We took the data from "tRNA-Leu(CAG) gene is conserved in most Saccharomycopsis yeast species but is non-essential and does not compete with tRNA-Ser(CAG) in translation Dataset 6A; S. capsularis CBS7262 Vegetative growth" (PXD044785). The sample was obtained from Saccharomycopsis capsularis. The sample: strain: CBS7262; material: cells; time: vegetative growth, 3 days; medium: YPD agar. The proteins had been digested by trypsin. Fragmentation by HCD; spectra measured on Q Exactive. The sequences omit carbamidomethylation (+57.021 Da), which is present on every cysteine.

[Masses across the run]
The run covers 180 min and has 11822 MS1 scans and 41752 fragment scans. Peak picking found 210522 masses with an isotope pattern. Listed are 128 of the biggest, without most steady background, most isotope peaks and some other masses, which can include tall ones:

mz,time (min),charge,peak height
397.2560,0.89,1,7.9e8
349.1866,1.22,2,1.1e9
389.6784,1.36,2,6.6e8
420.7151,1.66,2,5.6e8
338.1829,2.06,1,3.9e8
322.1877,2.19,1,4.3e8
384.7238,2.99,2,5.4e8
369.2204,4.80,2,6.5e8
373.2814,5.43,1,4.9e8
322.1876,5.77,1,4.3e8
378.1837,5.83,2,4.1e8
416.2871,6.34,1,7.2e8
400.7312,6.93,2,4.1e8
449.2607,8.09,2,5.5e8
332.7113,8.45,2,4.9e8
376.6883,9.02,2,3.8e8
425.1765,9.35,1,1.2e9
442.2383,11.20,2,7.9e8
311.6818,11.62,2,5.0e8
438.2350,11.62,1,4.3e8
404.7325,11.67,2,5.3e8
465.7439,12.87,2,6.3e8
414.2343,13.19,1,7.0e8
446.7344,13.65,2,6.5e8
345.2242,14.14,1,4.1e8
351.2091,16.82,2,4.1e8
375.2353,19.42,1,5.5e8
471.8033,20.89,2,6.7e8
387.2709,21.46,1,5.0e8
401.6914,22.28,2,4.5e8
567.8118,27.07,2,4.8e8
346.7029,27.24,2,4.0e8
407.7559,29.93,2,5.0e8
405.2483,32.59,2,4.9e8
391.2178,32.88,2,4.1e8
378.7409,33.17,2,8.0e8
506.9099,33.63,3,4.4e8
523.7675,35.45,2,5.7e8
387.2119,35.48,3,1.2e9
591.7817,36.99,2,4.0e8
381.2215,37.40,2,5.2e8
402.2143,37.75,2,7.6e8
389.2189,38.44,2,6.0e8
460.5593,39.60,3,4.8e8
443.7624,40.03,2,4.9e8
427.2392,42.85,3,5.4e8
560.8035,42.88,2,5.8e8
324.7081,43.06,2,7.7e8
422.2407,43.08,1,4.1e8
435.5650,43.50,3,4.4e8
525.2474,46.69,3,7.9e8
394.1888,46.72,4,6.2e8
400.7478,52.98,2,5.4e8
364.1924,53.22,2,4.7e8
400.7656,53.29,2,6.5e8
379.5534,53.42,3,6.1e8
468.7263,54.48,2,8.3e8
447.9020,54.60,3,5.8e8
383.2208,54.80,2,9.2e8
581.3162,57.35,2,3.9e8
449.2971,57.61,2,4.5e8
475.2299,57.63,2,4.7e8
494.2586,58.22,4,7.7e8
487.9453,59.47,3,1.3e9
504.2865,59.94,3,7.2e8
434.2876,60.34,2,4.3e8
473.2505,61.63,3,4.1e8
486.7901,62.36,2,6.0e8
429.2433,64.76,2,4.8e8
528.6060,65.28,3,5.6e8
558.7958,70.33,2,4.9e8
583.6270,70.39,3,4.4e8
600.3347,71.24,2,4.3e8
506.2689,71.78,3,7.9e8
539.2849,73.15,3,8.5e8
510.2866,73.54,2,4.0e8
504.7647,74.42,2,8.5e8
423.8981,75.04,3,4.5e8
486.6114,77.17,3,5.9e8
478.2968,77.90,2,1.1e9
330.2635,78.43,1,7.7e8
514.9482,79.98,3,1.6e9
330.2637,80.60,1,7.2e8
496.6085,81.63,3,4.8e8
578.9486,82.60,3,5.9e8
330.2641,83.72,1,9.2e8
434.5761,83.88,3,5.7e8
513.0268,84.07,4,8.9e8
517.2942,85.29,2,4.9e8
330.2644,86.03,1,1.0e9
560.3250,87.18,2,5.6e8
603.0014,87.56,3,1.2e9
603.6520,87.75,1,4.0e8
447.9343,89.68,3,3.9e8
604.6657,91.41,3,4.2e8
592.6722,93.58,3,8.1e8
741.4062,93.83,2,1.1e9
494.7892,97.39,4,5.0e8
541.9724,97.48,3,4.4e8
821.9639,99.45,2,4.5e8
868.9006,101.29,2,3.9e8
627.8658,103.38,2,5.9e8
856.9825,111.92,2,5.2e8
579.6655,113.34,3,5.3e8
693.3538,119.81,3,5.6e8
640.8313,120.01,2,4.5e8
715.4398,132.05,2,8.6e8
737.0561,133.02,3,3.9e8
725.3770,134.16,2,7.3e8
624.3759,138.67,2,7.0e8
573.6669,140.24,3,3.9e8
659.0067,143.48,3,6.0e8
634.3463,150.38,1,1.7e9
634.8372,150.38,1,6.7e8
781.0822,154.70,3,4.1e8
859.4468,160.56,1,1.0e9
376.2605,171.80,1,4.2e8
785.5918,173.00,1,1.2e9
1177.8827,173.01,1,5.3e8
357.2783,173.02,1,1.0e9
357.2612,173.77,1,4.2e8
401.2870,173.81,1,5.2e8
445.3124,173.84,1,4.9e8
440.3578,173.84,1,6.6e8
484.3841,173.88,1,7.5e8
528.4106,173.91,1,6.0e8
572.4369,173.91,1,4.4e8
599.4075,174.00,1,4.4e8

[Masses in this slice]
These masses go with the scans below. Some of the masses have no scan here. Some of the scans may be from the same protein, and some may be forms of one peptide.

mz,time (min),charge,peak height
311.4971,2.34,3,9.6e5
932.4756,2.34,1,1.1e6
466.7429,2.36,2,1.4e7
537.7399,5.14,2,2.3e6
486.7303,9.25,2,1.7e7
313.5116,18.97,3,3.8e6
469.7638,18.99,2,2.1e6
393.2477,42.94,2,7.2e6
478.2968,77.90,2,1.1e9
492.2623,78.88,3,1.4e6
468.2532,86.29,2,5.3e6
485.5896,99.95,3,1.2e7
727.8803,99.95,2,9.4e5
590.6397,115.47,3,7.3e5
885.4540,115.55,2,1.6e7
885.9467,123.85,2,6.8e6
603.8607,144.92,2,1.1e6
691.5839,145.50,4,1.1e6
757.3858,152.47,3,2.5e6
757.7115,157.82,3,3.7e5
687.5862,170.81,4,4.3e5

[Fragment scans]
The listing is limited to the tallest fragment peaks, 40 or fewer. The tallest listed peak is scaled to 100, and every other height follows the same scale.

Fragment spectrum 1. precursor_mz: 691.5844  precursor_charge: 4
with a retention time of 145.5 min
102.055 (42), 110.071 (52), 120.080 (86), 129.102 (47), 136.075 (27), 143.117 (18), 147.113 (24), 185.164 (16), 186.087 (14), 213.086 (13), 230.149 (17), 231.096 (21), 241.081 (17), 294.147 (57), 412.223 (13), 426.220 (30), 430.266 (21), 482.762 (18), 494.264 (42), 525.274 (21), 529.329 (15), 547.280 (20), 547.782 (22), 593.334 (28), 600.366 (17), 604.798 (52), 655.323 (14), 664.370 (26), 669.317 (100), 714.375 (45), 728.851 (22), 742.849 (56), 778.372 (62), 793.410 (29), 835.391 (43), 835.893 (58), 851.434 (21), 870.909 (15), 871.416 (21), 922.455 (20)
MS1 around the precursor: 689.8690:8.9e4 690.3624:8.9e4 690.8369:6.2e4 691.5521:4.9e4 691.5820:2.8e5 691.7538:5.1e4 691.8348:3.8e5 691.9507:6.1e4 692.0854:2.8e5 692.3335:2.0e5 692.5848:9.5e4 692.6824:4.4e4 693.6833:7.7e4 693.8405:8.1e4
Potential peptides:
  LRSELDHLEDEFANATEEAVSIM(ox)K | 0.99
From: Gvp36 protein (DASC09_048980, A0AAV5QTW2, Saccharomycopsis crataegensis)
Interpreted peaks: 102.055 imm(E); 110.071 imm(H); 120.080 imm(F); 129.102 y1-H2O; 147.113 y1; 186.087 int. AN; 213.086 int. TE-H2O; 230.149 y2-CH4SO; 231.096 int. TE; 294.147 y2; 426.220 b7 2+; 430.266 y4-CH4SO; 482.762 b8 2+; 494.264 y4; 529.329 y5-CH4SO; 547.280 b9 2+; 547.782 b9 2+ M+1; 593.334 y5; 600.366 y6-CH4SO; 604.798 b10 2+; 664.370 y6; 669.317 b11 2+; 714.375 b6; 742.849 b12 2+; 778.372 b13 2+; 793.410 y7; 835.391 b14 2+; 835.893 b14 2+ M+1; 851.434 b7; 870.909 b15 2+; 871.416 b15 2+ M+1; 922.455 y8

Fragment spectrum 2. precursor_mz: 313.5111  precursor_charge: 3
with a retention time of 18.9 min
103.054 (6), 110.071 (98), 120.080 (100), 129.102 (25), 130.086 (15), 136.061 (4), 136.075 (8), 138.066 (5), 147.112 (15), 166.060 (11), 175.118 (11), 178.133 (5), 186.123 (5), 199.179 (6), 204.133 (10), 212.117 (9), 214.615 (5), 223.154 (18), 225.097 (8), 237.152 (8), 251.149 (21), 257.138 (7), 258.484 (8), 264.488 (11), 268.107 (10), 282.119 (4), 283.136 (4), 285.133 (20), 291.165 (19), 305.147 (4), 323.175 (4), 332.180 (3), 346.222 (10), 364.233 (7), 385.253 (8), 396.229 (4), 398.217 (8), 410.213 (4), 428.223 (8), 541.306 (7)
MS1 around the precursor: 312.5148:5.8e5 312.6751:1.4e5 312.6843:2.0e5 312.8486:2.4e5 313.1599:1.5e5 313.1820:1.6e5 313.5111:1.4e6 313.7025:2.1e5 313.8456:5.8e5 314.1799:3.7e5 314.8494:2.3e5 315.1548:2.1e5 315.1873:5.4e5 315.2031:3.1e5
Potential peptides:
  FHILHSGK | 0.99
From: Phosphatidylinositol transfer protein SFH5 (DASC09_014220, A0AAV5QHM1, Saccharomycopsis crataegensis)
Interpreted peaks: 110.071 imm(H); 120.080 imm(F); 129.102 y1-H2O; 130.086 y1-NH3; 147.112 y1; 186.123 y2-H2O; 204.133 y2; 214.615 y4 2+; 223.154 int. HI-CO; 225.097 int. HS; 251.149 int. HI; 257.138 a2; 264.488 y7 3+; 282.119 int. HSG; 285.133 b2; 291.165 y3; 364.233 int. HIL; 396.229 y7 2+; 398.217 b3; 410.213 y4-H2O; 428.223 y4; 541.306 y5

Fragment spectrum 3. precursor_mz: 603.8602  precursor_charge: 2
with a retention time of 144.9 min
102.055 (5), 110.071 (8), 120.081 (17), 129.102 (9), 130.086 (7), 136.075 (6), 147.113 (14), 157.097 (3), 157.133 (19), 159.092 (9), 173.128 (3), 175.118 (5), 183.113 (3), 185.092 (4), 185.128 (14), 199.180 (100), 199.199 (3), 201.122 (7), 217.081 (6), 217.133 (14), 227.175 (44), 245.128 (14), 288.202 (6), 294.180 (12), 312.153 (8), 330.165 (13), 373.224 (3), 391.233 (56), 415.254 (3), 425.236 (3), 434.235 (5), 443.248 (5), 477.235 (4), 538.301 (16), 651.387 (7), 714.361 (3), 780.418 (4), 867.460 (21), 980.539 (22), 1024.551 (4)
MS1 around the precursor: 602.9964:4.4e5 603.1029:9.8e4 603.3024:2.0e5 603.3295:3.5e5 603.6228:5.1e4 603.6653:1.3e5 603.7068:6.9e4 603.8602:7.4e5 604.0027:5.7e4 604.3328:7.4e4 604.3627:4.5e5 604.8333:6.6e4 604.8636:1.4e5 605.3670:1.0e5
Potential peptides:
  IILSEIFPFK | 0.99
From: 2-(3-amino-3-carboxypropyl)histidine synthase subunit 1 (DASC09_017160, A0AAV5QI93, Saccharomycopsis crataegensis)
Interpreted peaks: 102.055 imm(E); 120.081 imm(F); 129.102 y1-H2O; 130.086 y1-NH3; 147.113 y1; 173.128 int. LS-CO; 183.113 int. LS-H2O; 199.180 a2; 201.122 int. LS; 217.081 int. SE; 217.133 int. FP-CO; 227.175 b2; 245.128 int. FP; 294.180 y2; 312.153 int. LSE-H2O; 330.165 int. LSE; 373.224 y3-H2O; 391.233 y3; 434.235 y7 2+; 443.248 int. ILSE; 477.235 int. SEIF; 538.301 y4; 651.387 y5; 867.460 y7; 980.539 y8

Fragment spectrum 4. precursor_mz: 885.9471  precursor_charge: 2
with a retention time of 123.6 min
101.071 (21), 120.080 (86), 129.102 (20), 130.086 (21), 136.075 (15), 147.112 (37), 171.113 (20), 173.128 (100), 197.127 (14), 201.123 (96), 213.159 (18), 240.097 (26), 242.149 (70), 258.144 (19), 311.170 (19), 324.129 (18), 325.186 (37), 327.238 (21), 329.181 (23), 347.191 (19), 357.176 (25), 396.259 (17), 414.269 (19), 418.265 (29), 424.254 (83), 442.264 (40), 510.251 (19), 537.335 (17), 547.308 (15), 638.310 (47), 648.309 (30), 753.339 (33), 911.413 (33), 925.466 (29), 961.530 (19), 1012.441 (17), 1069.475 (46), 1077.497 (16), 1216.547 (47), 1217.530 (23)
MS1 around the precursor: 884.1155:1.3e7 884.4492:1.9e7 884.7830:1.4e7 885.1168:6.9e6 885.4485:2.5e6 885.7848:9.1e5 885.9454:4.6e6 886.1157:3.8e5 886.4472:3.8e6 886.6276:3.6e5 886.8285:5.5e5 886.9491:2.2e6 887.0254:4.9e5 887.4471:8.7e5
Potential peptides:
  TVLGAIFGTGTN(deam)GAYAEK | 0.99
From: Phosphotransferase (DASC09_012070, A0AAV5QGH3, Saccharomycopsis crataegensis)
Interpreted peaks: 120.080 imm(F); 129.102 y1-H2O; 130.086 y1-NH3; 136.075 imm(Y); 147.112 y1; 171.113 int. LG; 173.128 a2; 201.123 b2; 213.159 int. VL; 242.149 int. LGA; 258.144 y2-H2O; 329.181 y3-H2O; 347.191 y3; 414.269 a5; 424.254 b5-H2O; 442.264 b5; 510.251 y4; 537.335 b6-H2O; 638.310 y6; 753.339 y7; 911.413 y9; 1069.475 y11; 1216.547 y12

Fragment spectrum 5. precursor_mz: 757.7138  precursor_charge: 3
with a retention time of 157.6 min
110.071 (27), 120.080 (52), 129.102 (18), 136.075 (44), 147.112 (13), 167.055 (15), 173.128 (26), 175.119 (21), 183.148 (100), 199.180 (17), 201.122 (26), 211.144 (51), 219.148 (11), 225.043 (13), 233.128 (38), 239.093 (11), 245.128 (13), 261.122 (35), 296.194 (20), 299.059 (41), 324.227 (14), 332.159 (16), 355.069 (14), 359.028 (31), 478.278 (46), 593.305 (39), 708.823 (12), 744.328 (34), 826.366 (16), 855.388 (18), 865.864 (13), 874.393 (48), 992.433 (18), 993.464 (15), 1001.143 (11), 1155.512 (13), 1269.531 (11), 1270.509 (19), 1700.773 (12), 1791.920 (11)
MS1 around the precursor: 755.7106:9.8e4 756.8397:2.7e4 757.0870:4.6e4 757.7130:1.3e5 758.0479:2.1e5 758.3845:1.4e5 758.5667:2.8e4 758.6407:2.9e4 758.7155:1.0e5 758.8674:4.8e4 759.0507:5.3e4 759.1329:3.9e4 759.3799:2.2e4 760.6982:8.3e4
Potential peptides:
  LSLPLPYAFNYHFDN(deam)GVFR | 0.99
From: Pin4 protein (DASC09_036240, A0AAV5QPB1, Saccharomycopsis crataegensis)
Interpreted peaks: 110.071 imm(H); 120.080 imm(F); 136.075 imm(Y); 173.128 a2; 175.119 y1; 183.148 int. LP-CO; 201.122 b2; 211.144 int. LP; 233.128 int. PY-CO; 261.122 int. PY; 296.194 b3-H2O; 324.227 int. LPL; 332.159 int. PYA; 478.278 y4; 593.305 y5; 708.823 y11 2+; 744.328 y12 2+; 855.388 y7; 874.393 y14 2+; 1155.512 y9

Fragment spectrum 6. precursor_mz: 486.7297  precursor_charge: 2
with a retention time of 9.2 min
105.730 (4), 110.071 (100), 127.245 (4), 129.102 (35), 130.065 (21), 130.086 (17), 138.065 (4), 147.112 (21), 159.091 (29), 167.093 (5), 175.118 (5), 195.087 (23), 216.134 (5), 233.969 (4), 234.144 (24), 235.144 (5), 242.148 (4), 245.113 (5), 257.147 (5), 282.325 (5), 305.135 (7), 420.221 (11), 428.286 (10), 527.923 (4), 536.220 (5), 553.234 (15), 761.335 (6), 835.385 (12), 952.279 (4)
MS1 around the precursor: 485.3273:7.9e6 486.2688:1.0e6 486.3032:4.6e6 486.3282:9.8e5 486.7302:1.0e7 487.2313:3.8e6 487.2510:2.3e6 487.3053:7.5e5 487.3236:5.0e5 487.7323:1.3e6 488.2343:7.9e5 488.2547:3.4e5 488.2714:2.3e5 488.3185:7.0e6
Potential peptides:
  HGQTEWSK | 0.99
From: Sedoheptulose-bisphosphatase (DASC09_021850, A0AAV5QK36, Saccharomycopsis crataegensis)
Interpreted peaks: 110.071 imm(H); 129.102 y1-H2O; 130.086 y1-NH3; 147.112 y1; 159.091 imm(W); 167.093 a2; 195.087 b2; 216.134 y2-H2O; 234.144 y2; 305.135 b3-H2O; 420.221 y3; 553.234 b5; 761.335 y6-NH3; 835.385 y7

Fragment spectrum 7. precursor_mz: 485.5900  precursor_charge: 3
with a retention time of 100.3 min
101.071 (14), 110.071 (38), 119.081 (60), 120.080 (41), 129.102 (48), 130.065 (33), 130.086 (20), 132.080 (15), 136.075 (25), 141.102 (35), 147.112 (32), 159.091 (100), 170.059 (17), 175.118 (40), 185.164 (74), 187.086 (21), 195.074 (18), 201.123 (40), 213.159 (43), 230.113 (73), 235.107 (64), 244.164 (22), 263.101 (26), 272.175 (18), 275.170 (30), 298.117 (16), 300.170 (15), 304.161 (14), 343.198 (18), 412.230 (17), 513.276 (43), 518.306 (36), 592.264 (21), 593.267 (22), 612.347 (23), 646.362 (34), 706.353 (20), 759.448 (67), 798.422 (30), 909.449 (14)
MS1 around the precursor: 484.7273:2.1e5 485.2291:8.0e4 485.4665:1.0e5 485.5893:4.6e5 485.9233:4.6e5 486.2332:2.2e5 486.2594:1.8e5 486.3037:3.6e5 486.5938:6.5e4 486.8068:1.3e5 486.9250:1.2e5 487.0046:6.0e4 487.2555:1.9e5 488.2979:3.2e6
Potential peptides:
  TQLWQWVTHGAK | 0.99
From: malate synthase (DASC09_059670, A0AAV5QUM3, Saccharomycopsis crataegensis)
Interpreted peaks: 101.071 imm(Q); 110.071 imm(H); 129.102 y1-H2O; 130.086 y1-NH3; 147.112 y1; 159.091 imm(W); 201.123 y2-NH3; 230.113 b2; 275.170 y3; 343.198 b3; 412.230 y4; 513.276 y5; 612.347 y6; 798.422 y7; 909.449 y8-NH3

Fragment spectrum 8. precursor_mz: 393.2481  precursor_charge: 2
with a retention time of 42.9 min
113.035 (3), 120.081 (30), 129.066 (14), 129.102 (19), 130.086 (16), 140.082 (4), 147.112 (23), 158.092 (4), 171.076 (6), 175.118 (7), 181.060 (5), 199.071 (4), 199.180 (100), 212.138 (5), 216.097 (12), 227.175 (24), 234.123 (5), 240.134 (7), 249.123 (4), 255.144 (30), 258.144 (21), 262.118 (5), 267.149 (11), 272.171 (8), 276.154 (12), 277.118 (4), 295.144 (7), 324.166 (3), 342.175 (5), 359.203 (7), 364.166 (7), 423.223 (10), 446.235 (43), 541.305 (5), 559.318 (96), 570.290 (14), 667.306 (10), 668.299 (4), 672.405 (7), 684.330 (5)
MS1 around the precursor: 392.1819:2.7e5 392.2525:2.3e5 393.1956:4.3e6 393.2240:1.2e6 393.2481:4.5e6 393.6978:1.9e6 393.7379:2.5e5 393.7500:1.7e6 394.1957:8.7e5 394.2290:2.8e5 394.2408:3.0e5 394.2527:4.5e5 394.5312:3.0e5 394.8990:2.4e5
Potential peptides:
  LIISSPR | 0.98
From: Sedoheptulose-bisphosphatase (DASC09_021850, A0AAV5QK36, Saccharomycopsis crataegensis)
Interpreted peaks: 158.092 y1-NH3; 175.118 y1; 199.180 a2; 227.175 b2; 255.144 y2-NH3; 272.171 y2; 342.175 y3-NH3; 359.203 y3; 446.235 y4; 541.305 y5-H2O; 559.318 y5; 672.405 y6

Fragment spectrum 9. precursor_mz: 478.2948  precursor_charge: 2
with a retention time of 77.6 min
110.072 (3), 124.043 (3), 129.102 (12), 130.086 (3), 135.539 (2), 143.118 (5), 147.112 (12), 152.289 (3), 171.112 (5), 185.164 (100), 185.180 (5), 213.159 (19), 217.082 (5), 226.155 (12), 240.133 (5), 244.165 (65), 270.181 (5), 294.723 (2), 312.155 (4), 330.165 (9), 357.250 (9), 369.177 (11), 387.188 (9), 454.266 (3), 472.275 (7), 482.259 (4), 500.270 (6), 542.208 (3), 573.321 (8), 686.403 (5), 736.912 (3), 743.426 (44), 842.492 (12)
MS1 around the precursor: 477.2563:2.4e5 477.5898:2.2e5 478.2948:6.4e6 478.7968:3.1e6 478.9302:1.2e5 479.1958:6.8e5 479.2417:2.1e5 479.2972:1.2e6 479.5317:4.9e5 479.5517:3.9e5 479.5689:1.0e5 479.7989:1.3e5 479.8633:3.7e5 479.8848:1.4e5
Potential peptides:
  LGVLEISPK | 0.98
From: S16a (DASC09_011340, A0AAV5QHH3, Saccharomycopsis crataegensis)
Interpreted peaks: 129.102 y1-H2O; 130.086 y1-NH3; 143.118 a2; 147.112 y1; 171.112 b2; 226.155 y2-H2O; 244.165 y2; 270.181 b3; 312.155 int. EIS-H2O; 330.165 int. EIS; 573.321 y5; 686.403 y6; 842.492 y8

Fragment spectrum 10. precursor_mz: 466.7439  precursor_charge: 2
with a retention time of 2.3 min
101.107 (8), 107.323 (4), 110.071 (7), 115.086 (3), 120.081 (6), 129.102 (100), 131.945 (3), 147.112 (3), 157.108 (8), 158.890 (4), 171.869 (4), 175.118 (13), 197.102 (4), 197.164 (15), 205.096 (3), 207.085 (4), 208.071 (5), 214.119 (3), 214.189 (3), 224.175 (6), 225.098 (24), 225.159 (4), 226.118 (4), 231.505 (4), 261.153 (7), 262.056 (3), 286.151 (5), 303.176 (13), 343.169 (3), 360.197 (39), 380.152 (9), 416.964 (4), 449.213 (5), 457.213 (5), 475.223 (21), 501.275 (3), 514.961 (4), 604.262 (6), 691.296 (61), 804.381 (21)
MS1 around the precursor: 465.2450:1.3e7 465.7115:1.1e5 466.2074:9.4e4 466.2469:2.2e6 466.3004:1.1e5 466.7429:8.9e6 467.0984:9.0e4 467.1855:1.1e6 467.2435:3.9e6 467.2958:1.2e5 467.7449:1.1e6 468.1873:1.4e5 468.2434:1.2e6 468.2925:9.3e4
Potential peptides:
  KISEN(deam)GQR | 0.99
From: S16a (DASC09_011340, A0AAV5QHH3, Saccharomycopsis crataegensis)
Interpreted peaks: 101.107 a1; 157.108 y1-H2O; 175.118 y1; 214.189 a2; 224.175 b2-H2O; 225.159 b2-NH3; 286.151 y2-NH3; 303.176 y2; 343.169 y3-NH3; 360.197 y3; 457.213 y4-H2O; 475.223 y4; 604.262 y5; 691.296 y6; 804.381 y7

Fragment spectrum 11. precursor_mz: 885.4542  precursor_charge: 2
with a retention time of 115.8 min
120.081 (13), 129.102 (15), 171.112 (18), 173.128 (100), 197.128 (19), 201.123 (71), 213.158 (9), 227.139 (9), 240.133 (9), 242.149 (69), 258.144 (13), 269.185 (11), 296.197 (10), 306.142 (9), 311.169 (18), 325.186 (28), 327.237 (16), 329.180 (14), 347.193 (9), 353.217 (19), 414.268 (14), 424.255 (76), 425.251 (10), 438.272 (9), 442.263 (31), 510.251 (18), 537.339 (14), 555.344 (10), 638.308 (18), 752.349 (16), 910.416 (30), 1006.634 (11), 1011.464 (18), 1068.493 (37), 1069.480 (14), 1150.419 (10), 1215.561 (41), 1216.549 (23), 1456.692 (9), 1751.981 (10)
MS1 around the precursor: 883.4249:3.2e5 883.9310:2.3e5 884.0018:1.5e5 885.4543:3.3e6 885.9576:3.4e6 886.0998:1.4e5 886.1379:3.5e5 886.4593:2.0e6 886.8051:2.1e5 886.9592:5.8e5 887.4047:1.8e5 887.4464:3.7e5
Relative to scan 4, the neutral mass is about 0.99 Da lighter. The peaks in common include that scan's b2, b5, y3, y4 and y6. Moved by the same mass: scan 4's y7 to 752.349, y9 to 910.416, y11 to 1068.493, y12 to 1215.561.
Potential peptides:
  TVLGAIFGTGTNGAYAEK | 0.99
From: Phosphotransferase (DASC09_012070, A0AAV5QGH3, Saccharomycopsis crataegensis)
Interpreted peaks: 120.081 imm(F); 129.102 y1-H2O; 171.112 int. LG; 173.128 a2; 201.123 b2; 213.158 int. VL; 242.149 int. LGA; 258.144 y2-H2O; 296.197 b3-H2O; 306.142 int. FGT; 329.180 y3-H2O; 347.193 y3; 353.217 b4-H2O; 414.268 a5; 424.255 b5-H2O; 442.263 b5; 510.251 y4; 537.339 b6-H2O; 555.344 b6; 638.308 y6; 752.349 y7; 910.416 y9; 1011.464 y10; 1068.493 y11; 1215.561 y12; 1456.692 y15

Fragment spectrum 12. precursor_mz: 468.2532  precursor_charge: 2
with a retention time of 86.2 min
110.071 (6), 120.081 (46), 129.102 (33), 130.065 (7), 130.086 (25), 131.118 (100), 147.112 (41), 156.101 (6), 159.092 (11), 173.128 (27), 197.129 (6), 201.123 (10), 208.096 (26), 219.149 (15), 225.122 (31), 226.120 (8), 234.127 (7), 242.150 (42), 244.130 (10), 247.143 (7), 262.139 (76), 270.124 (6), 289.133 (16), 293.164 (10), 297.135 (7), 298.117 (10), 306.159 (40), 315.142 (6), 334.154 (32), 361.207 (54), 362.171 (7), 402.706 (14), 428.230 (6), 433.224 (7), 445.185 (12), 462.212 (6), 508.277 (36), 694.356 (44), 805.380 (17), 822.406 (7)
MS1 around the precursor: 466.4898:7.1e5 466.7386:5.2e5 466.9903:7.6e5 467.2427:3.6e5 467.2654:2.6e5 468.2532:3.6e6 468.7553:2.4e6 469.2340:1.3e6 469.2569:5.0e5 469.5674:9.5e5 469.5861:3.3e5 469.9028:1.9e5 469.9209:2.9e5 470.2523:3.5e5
Potential peptides:
  LQWFVDK | 0.99
From: glutamate--tRNA ligase (DASC09_063410, A0AAV5QWR7, Saccharomycopsis crataegensis)
Interpreted peaks: 120.081 imm(F); 129.102 y1-H2O; 130.086 y1-NH3; 147.112 y1; 159.092 imm(W); 219.149 int. FV-CO; 225.122 b2-NH3; 242.150 b2; 244.130 y2-H2O; 247.143 int. FV; 262.139 y2; 306.159 int. WF-CO; 315.142 int. QW; 334.154 int. WF; 361.207 y3; 362.171 int. FVD; 402.706 y6-H2O 2+; 428.230 b3; 433.224 int. WFV; 462.212 int. QWF; 508.277 y4; 694.356 y5; 805.380 y6-NH3; 822.406 y6

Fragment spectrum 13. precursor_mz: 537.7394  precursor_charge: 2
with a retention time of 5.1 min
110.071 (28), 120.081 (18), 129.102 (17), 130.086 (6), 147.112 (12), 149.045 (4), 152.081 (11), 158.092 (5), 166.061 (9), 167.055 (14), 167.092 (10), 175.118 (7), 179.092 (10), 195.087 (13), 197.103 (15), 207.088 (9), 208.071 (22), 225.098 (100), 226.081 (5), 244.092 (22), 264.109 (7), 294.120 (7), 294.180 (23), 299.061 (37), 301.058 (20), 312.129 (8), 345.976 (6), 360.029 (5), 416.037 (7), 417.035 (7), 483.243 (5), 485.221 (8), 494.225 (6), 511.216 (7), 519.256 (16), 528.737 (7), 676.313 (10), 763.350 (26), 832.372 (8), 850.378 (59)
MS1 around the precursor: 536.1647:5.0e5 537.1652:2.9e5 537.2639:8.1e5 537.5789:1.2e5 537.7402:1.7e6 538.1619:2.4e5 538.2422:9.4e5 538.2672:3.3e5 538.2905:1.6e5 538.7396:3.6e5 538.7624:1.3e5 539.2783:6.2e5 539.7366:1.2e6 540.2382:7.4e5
Potential peptides:
  AH(ox)SSGLNCGR | 0.35
From: malate synthase (DASC09_059670, A0AAV5QUM3, Saccharomycopsis crataegensis), if the peptide is right
Interpreted peaks: 110.071 imm(H); 158.092 y1-NH3; 175.118 y1; 197.103 a2; 207.088 b2-H2O; 225.098 b2; 294.120 b3-H2O; 312.129 b3; 528.737 p-H2O 2+; 676.313 y6; 763.350 y7; 832.372 y8-H2O; 850.378 y8

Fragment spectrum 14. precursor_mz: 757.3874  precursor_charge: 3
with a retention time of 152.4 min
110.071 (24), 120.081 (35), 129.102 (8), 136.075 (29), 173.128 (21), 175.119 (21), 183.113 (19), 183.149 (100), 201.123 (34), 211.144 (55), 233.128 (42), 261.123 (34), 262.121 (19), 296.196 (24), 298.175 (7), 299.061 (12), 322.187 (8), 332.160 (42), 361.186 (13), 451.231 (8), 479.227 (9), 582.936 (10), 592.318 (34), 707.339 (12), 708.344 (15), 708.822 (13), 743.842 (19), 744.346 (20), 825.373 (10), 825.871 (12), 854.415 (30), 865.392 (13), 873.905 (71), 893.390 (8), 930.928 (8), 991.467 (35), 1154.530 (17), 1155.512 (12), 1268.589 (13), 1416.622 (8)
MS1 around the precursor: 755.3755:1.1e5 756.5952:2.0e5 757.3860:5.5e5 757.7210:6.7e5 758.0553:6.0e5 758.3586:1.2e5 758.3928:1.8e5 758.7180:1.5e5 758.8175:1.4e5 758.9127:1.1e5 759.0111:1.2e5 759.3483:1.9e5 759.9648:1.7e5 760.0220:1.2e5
Relative to scan 5, this peptide measures about 0.98 Da lighter. Shared peaks include scan 5's b2 and y1. Shifted by that mass, divided by the ion's charge: that scan's y5 to 592.318, y7 to 854.415, y9 to 1154.530, y12 2+ to 743.842, y14 2+ to 873.905.
Potential peptides:
  LSLPLPYAFNYHFDNGVFR | 0.99
From: Pin4 protein (DASC09_036240, A0AAV5QPB1, Saccharomycopsis crataegensis)
Interpreted peaks: 110.071 imm(H); 120.081 imm(F); 136.075 imm(Y); 173.128 a2; 175.119 y1; 183.113 b2-H2O; 183.149 int. LP-CO; 201.123 b2; 211.144 int. LP; 233.128 int. PY-CO; 261.123 int. PY; 296.196 b3-H2O; 298.175 int. SLP; 322.187 y2; 332.160 int. PYA; 479.227 int. PYAF; 592.318 y5; 707.339 y6; 743.842 y12 2+; 744.346 y12 2+ M+1; 825.373 y13 2+; 825.871 y13 2+ M+1; 854.415 y7; 865.392 y14-NH3 2+; 873.905 y14 2+; 991.467 y8; 1154.530 y9; 1268.589 y10

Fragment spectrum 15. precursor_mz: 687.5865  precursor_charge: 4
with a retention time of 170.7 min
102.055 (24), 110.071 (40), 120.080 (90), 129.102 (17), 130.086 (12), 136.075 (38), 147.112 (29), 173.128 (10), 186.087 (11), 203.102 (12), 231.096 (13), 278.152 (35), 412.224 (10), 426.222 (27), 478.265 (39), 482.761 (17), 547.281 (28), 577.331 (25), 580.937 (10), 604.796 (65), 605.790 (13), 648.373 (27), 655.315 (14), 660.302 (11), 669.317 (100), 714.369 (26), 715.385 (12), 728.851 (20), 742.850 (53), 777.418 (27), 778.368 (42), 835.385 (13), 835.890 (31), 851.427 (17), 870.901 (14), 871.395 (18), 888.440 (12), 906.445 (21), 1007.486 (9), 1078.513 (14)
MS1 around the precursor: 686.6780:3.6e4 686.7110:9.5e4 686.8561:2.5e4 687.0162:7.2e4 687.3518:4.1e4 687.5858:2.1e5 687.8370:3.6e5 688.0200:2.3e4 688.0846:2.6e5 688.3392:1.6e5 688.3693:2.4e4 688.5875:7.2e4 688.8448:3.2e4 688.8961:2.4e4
Compared with scan 1, the neutral mass is about 15.99 Da lighter. Shared peaks include that scan's b9 2+, b10 2+, b11 2+, b12 2+, b13 2+, b14 2+, b15 2+ and y1. Moved by the same mass: scan 1's y2 to 278.152, y4 to 478.265, y5 to 577.331, y6 to 648.373, y7 to 777.418.
Potential peptides:
  LRSELDHLEDEFANATEEAVSIMK | 0.99
From: Gvp36 protein (DASC09_048980, A0AAV5QTW2, Saccharomycopsis crataegensis)
Interpreted peaks: 102.055 imm(E); 110.071 imm(H); 120.080 imm(F); 129.102 y1-H2O; 130.086 y1-NH3; 147.112 y1; 186.087 int. AN; 203.102 int. TE-CO; 231.096 int. TE; 278.152 y2; 426.222 b7 2+; 478.265 y4; 482.761 b8 2+; 547.281 b9 2+; 577.331 y5; 580.937 b15 3+; 604.796 b10 2+; 648.373 y6; 660.302 b11-H2O 2+; 669.317 b11 2+; 714.369 b6; 742.850 b12 2+; 777.418 y7; 778.368 b13 2+; 835.385 b14 2+; 851.427 b7; 870.901 b15 2+; 871.395 b15 2+ M+1; 888.440 y8-H2O; 906.445 y8; 1007.486 y9

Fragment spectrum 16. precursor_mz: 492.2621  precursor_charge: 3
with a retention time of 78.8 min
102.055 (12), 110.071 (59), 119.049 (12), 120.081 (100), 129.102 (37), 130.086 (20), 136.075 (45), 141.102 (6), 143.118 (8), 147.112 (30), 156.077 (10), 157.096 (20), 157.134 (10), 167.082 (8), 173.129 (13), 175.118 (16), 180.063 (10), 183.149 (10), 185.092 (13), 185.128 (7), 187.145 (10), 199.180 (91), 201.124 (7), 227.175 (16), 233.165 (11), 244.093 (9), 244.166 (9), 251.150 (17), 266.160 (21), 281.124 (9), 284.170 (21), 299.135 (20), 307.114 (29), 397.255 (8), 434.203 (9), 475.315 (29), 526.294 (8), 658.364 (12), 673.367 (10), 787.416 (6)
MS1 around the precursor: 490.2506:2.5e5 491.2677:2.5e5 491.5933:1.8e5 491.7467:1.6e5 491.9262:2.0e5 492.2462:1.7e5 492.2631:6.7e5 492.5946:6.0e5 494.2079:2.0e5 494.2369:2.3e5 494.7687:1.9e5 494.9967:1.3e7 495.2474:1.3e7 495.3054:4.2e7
Potential peptides:
  LLPSNYNFEIHK | 0.99
From: 2-(3-amino-3-carboxypropyl)histidine synthase subunit 1 (DASC09_017160, A0AAV5QI93, Saccharomycopsis crataegensis)
Interpreted peaks: 102.055 imm(E); 110.071 imm(H); 120.081 imm(F); 129.102 y1-H2O; 130.086 y1-NH3; 136.075 imm(Y); 147.112 y1; 157.096 int. PS-CO; 167.082 int. PS-H2O; 185.092 int. PS; 199.180 a2; 227.175 b2; 251.150 int. IH; 266.160 y2-H2O; 281.124 int. PSN-H2O; 284.170 y2; 299.135 int. PSN; 397.255 y3; 526.294 y4; 673.367 y5; 787.416 y6

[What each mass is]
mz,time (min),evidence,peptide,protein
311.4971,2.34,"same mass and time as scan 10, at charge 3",KISEN(deam)GQR,S16a (A0AAV5QHH3)
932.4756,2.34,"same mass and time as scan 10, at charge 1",KISEN(deam)GQR,S16a (A0AAV5QHH3)
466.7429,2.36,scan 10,KISEN(deam)GQR,S16a (A0AAV5QHH3)
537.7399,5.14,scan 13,AH(ox)SSGLNCGR (only a guess),"malate synthase (A0AAV5QUM3), if the peptide is right"
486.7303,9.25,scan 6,HGQTEWSK,Sedoheptulose-bisphosphatase (A0AAV5QK36)
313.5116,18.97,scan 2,FHILHSGK,Phosphatidylinositol transfer protein SFH5 (A0AAV5QHM1)
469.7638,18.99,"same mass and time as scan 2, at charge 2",FHILHSGK,Phosphatidylinositol transfer protein SFH5 (A0AAV5QHM1)
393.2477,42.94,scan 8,LIISSPR,Sedoheptulose-bisphosphatase (A0AAV5QK36)
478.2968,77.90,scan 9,LGVLEISPK,S16a (A0AAV5QHH3)
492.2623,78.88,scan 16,LLPSNYNFEIHK,2-(3-amino-3-carboxypropyl)histidine synthase subunit 1 (A0AAV5QI93)
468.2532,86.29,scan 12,LQWFVDK,glutamate--tRNA ligase (A0AAV5QWR7)
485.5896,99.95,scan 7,TQLWQWVTHGAK,malate synthase (A0AAV5QUM3)
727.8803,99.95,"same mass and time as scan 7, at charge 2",TQLWQWVTHGAK,malate synthase (A0AAV5QUM3)
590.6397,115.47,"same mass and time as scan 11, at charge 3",TVLGAIFGTGTNGAYAEK,Phosphotransferase (A0AAV5QGH3)
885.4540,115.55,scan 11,TVLGAIFGTGTNGAYAEK,Phosphotransferase (A0AAV5QGH3)
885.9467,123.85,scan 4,TVLGAIFGTGTN(deam)GAYAEK,Phosphotransferase (A0AAV5QGH3)
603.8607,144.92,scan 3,IILSEIFPFK,2-(3-amino-3-carboxypropyl)histidine synthase subunit 1 (A0AAV5QI93)
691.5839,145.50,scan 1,LRSELDHLEDEFANATEEAVSIM(ox)K,Gvp36 protein (A0AAV5QTW2)
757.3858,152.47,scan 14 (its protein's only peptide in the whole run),LSLPLPYAFNYHFDNGVFR,Pin4 protein (A0AAV5QPB1) (rests on one peptide)
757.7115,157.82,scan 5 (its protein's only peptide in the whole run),LSLPLPYAFNYHFDN(deam)GVFR,Pin4 protein (A0AAV5QPB1) (rests on one peptide)
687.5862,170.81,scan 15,LRSELDHLEDEFANATEEAVSIMK,Gvp36 protein (A0AAV5QTW2)

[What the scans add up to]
- Scans 3 and 16: 2 peptides of 2-(3-amino-3-carboxypropyl)histidine synthase subunit 1 (DASC09_017160, A0AAV5QI93, Saccharomycopsis crataegensis). These scans cover residues 77-88 and 353-362 of its 432 residues.
- Scans 6 and 8: 2 peptides of Sedoheptulose-bisphosphatase (DASC09_021850, A0AAV5QK36, Saccharomycopsis crataegensis). These scans cover residues 14-21 and 64-70 of its 248 residues.
- Scans 9 and 10: 2 peptides of S16a (DASC09_011340, A0AAV5QHH3, Saccharomycopsis crataegensis). These scans cover residues 111-119 and 123-130 of its 149 residues.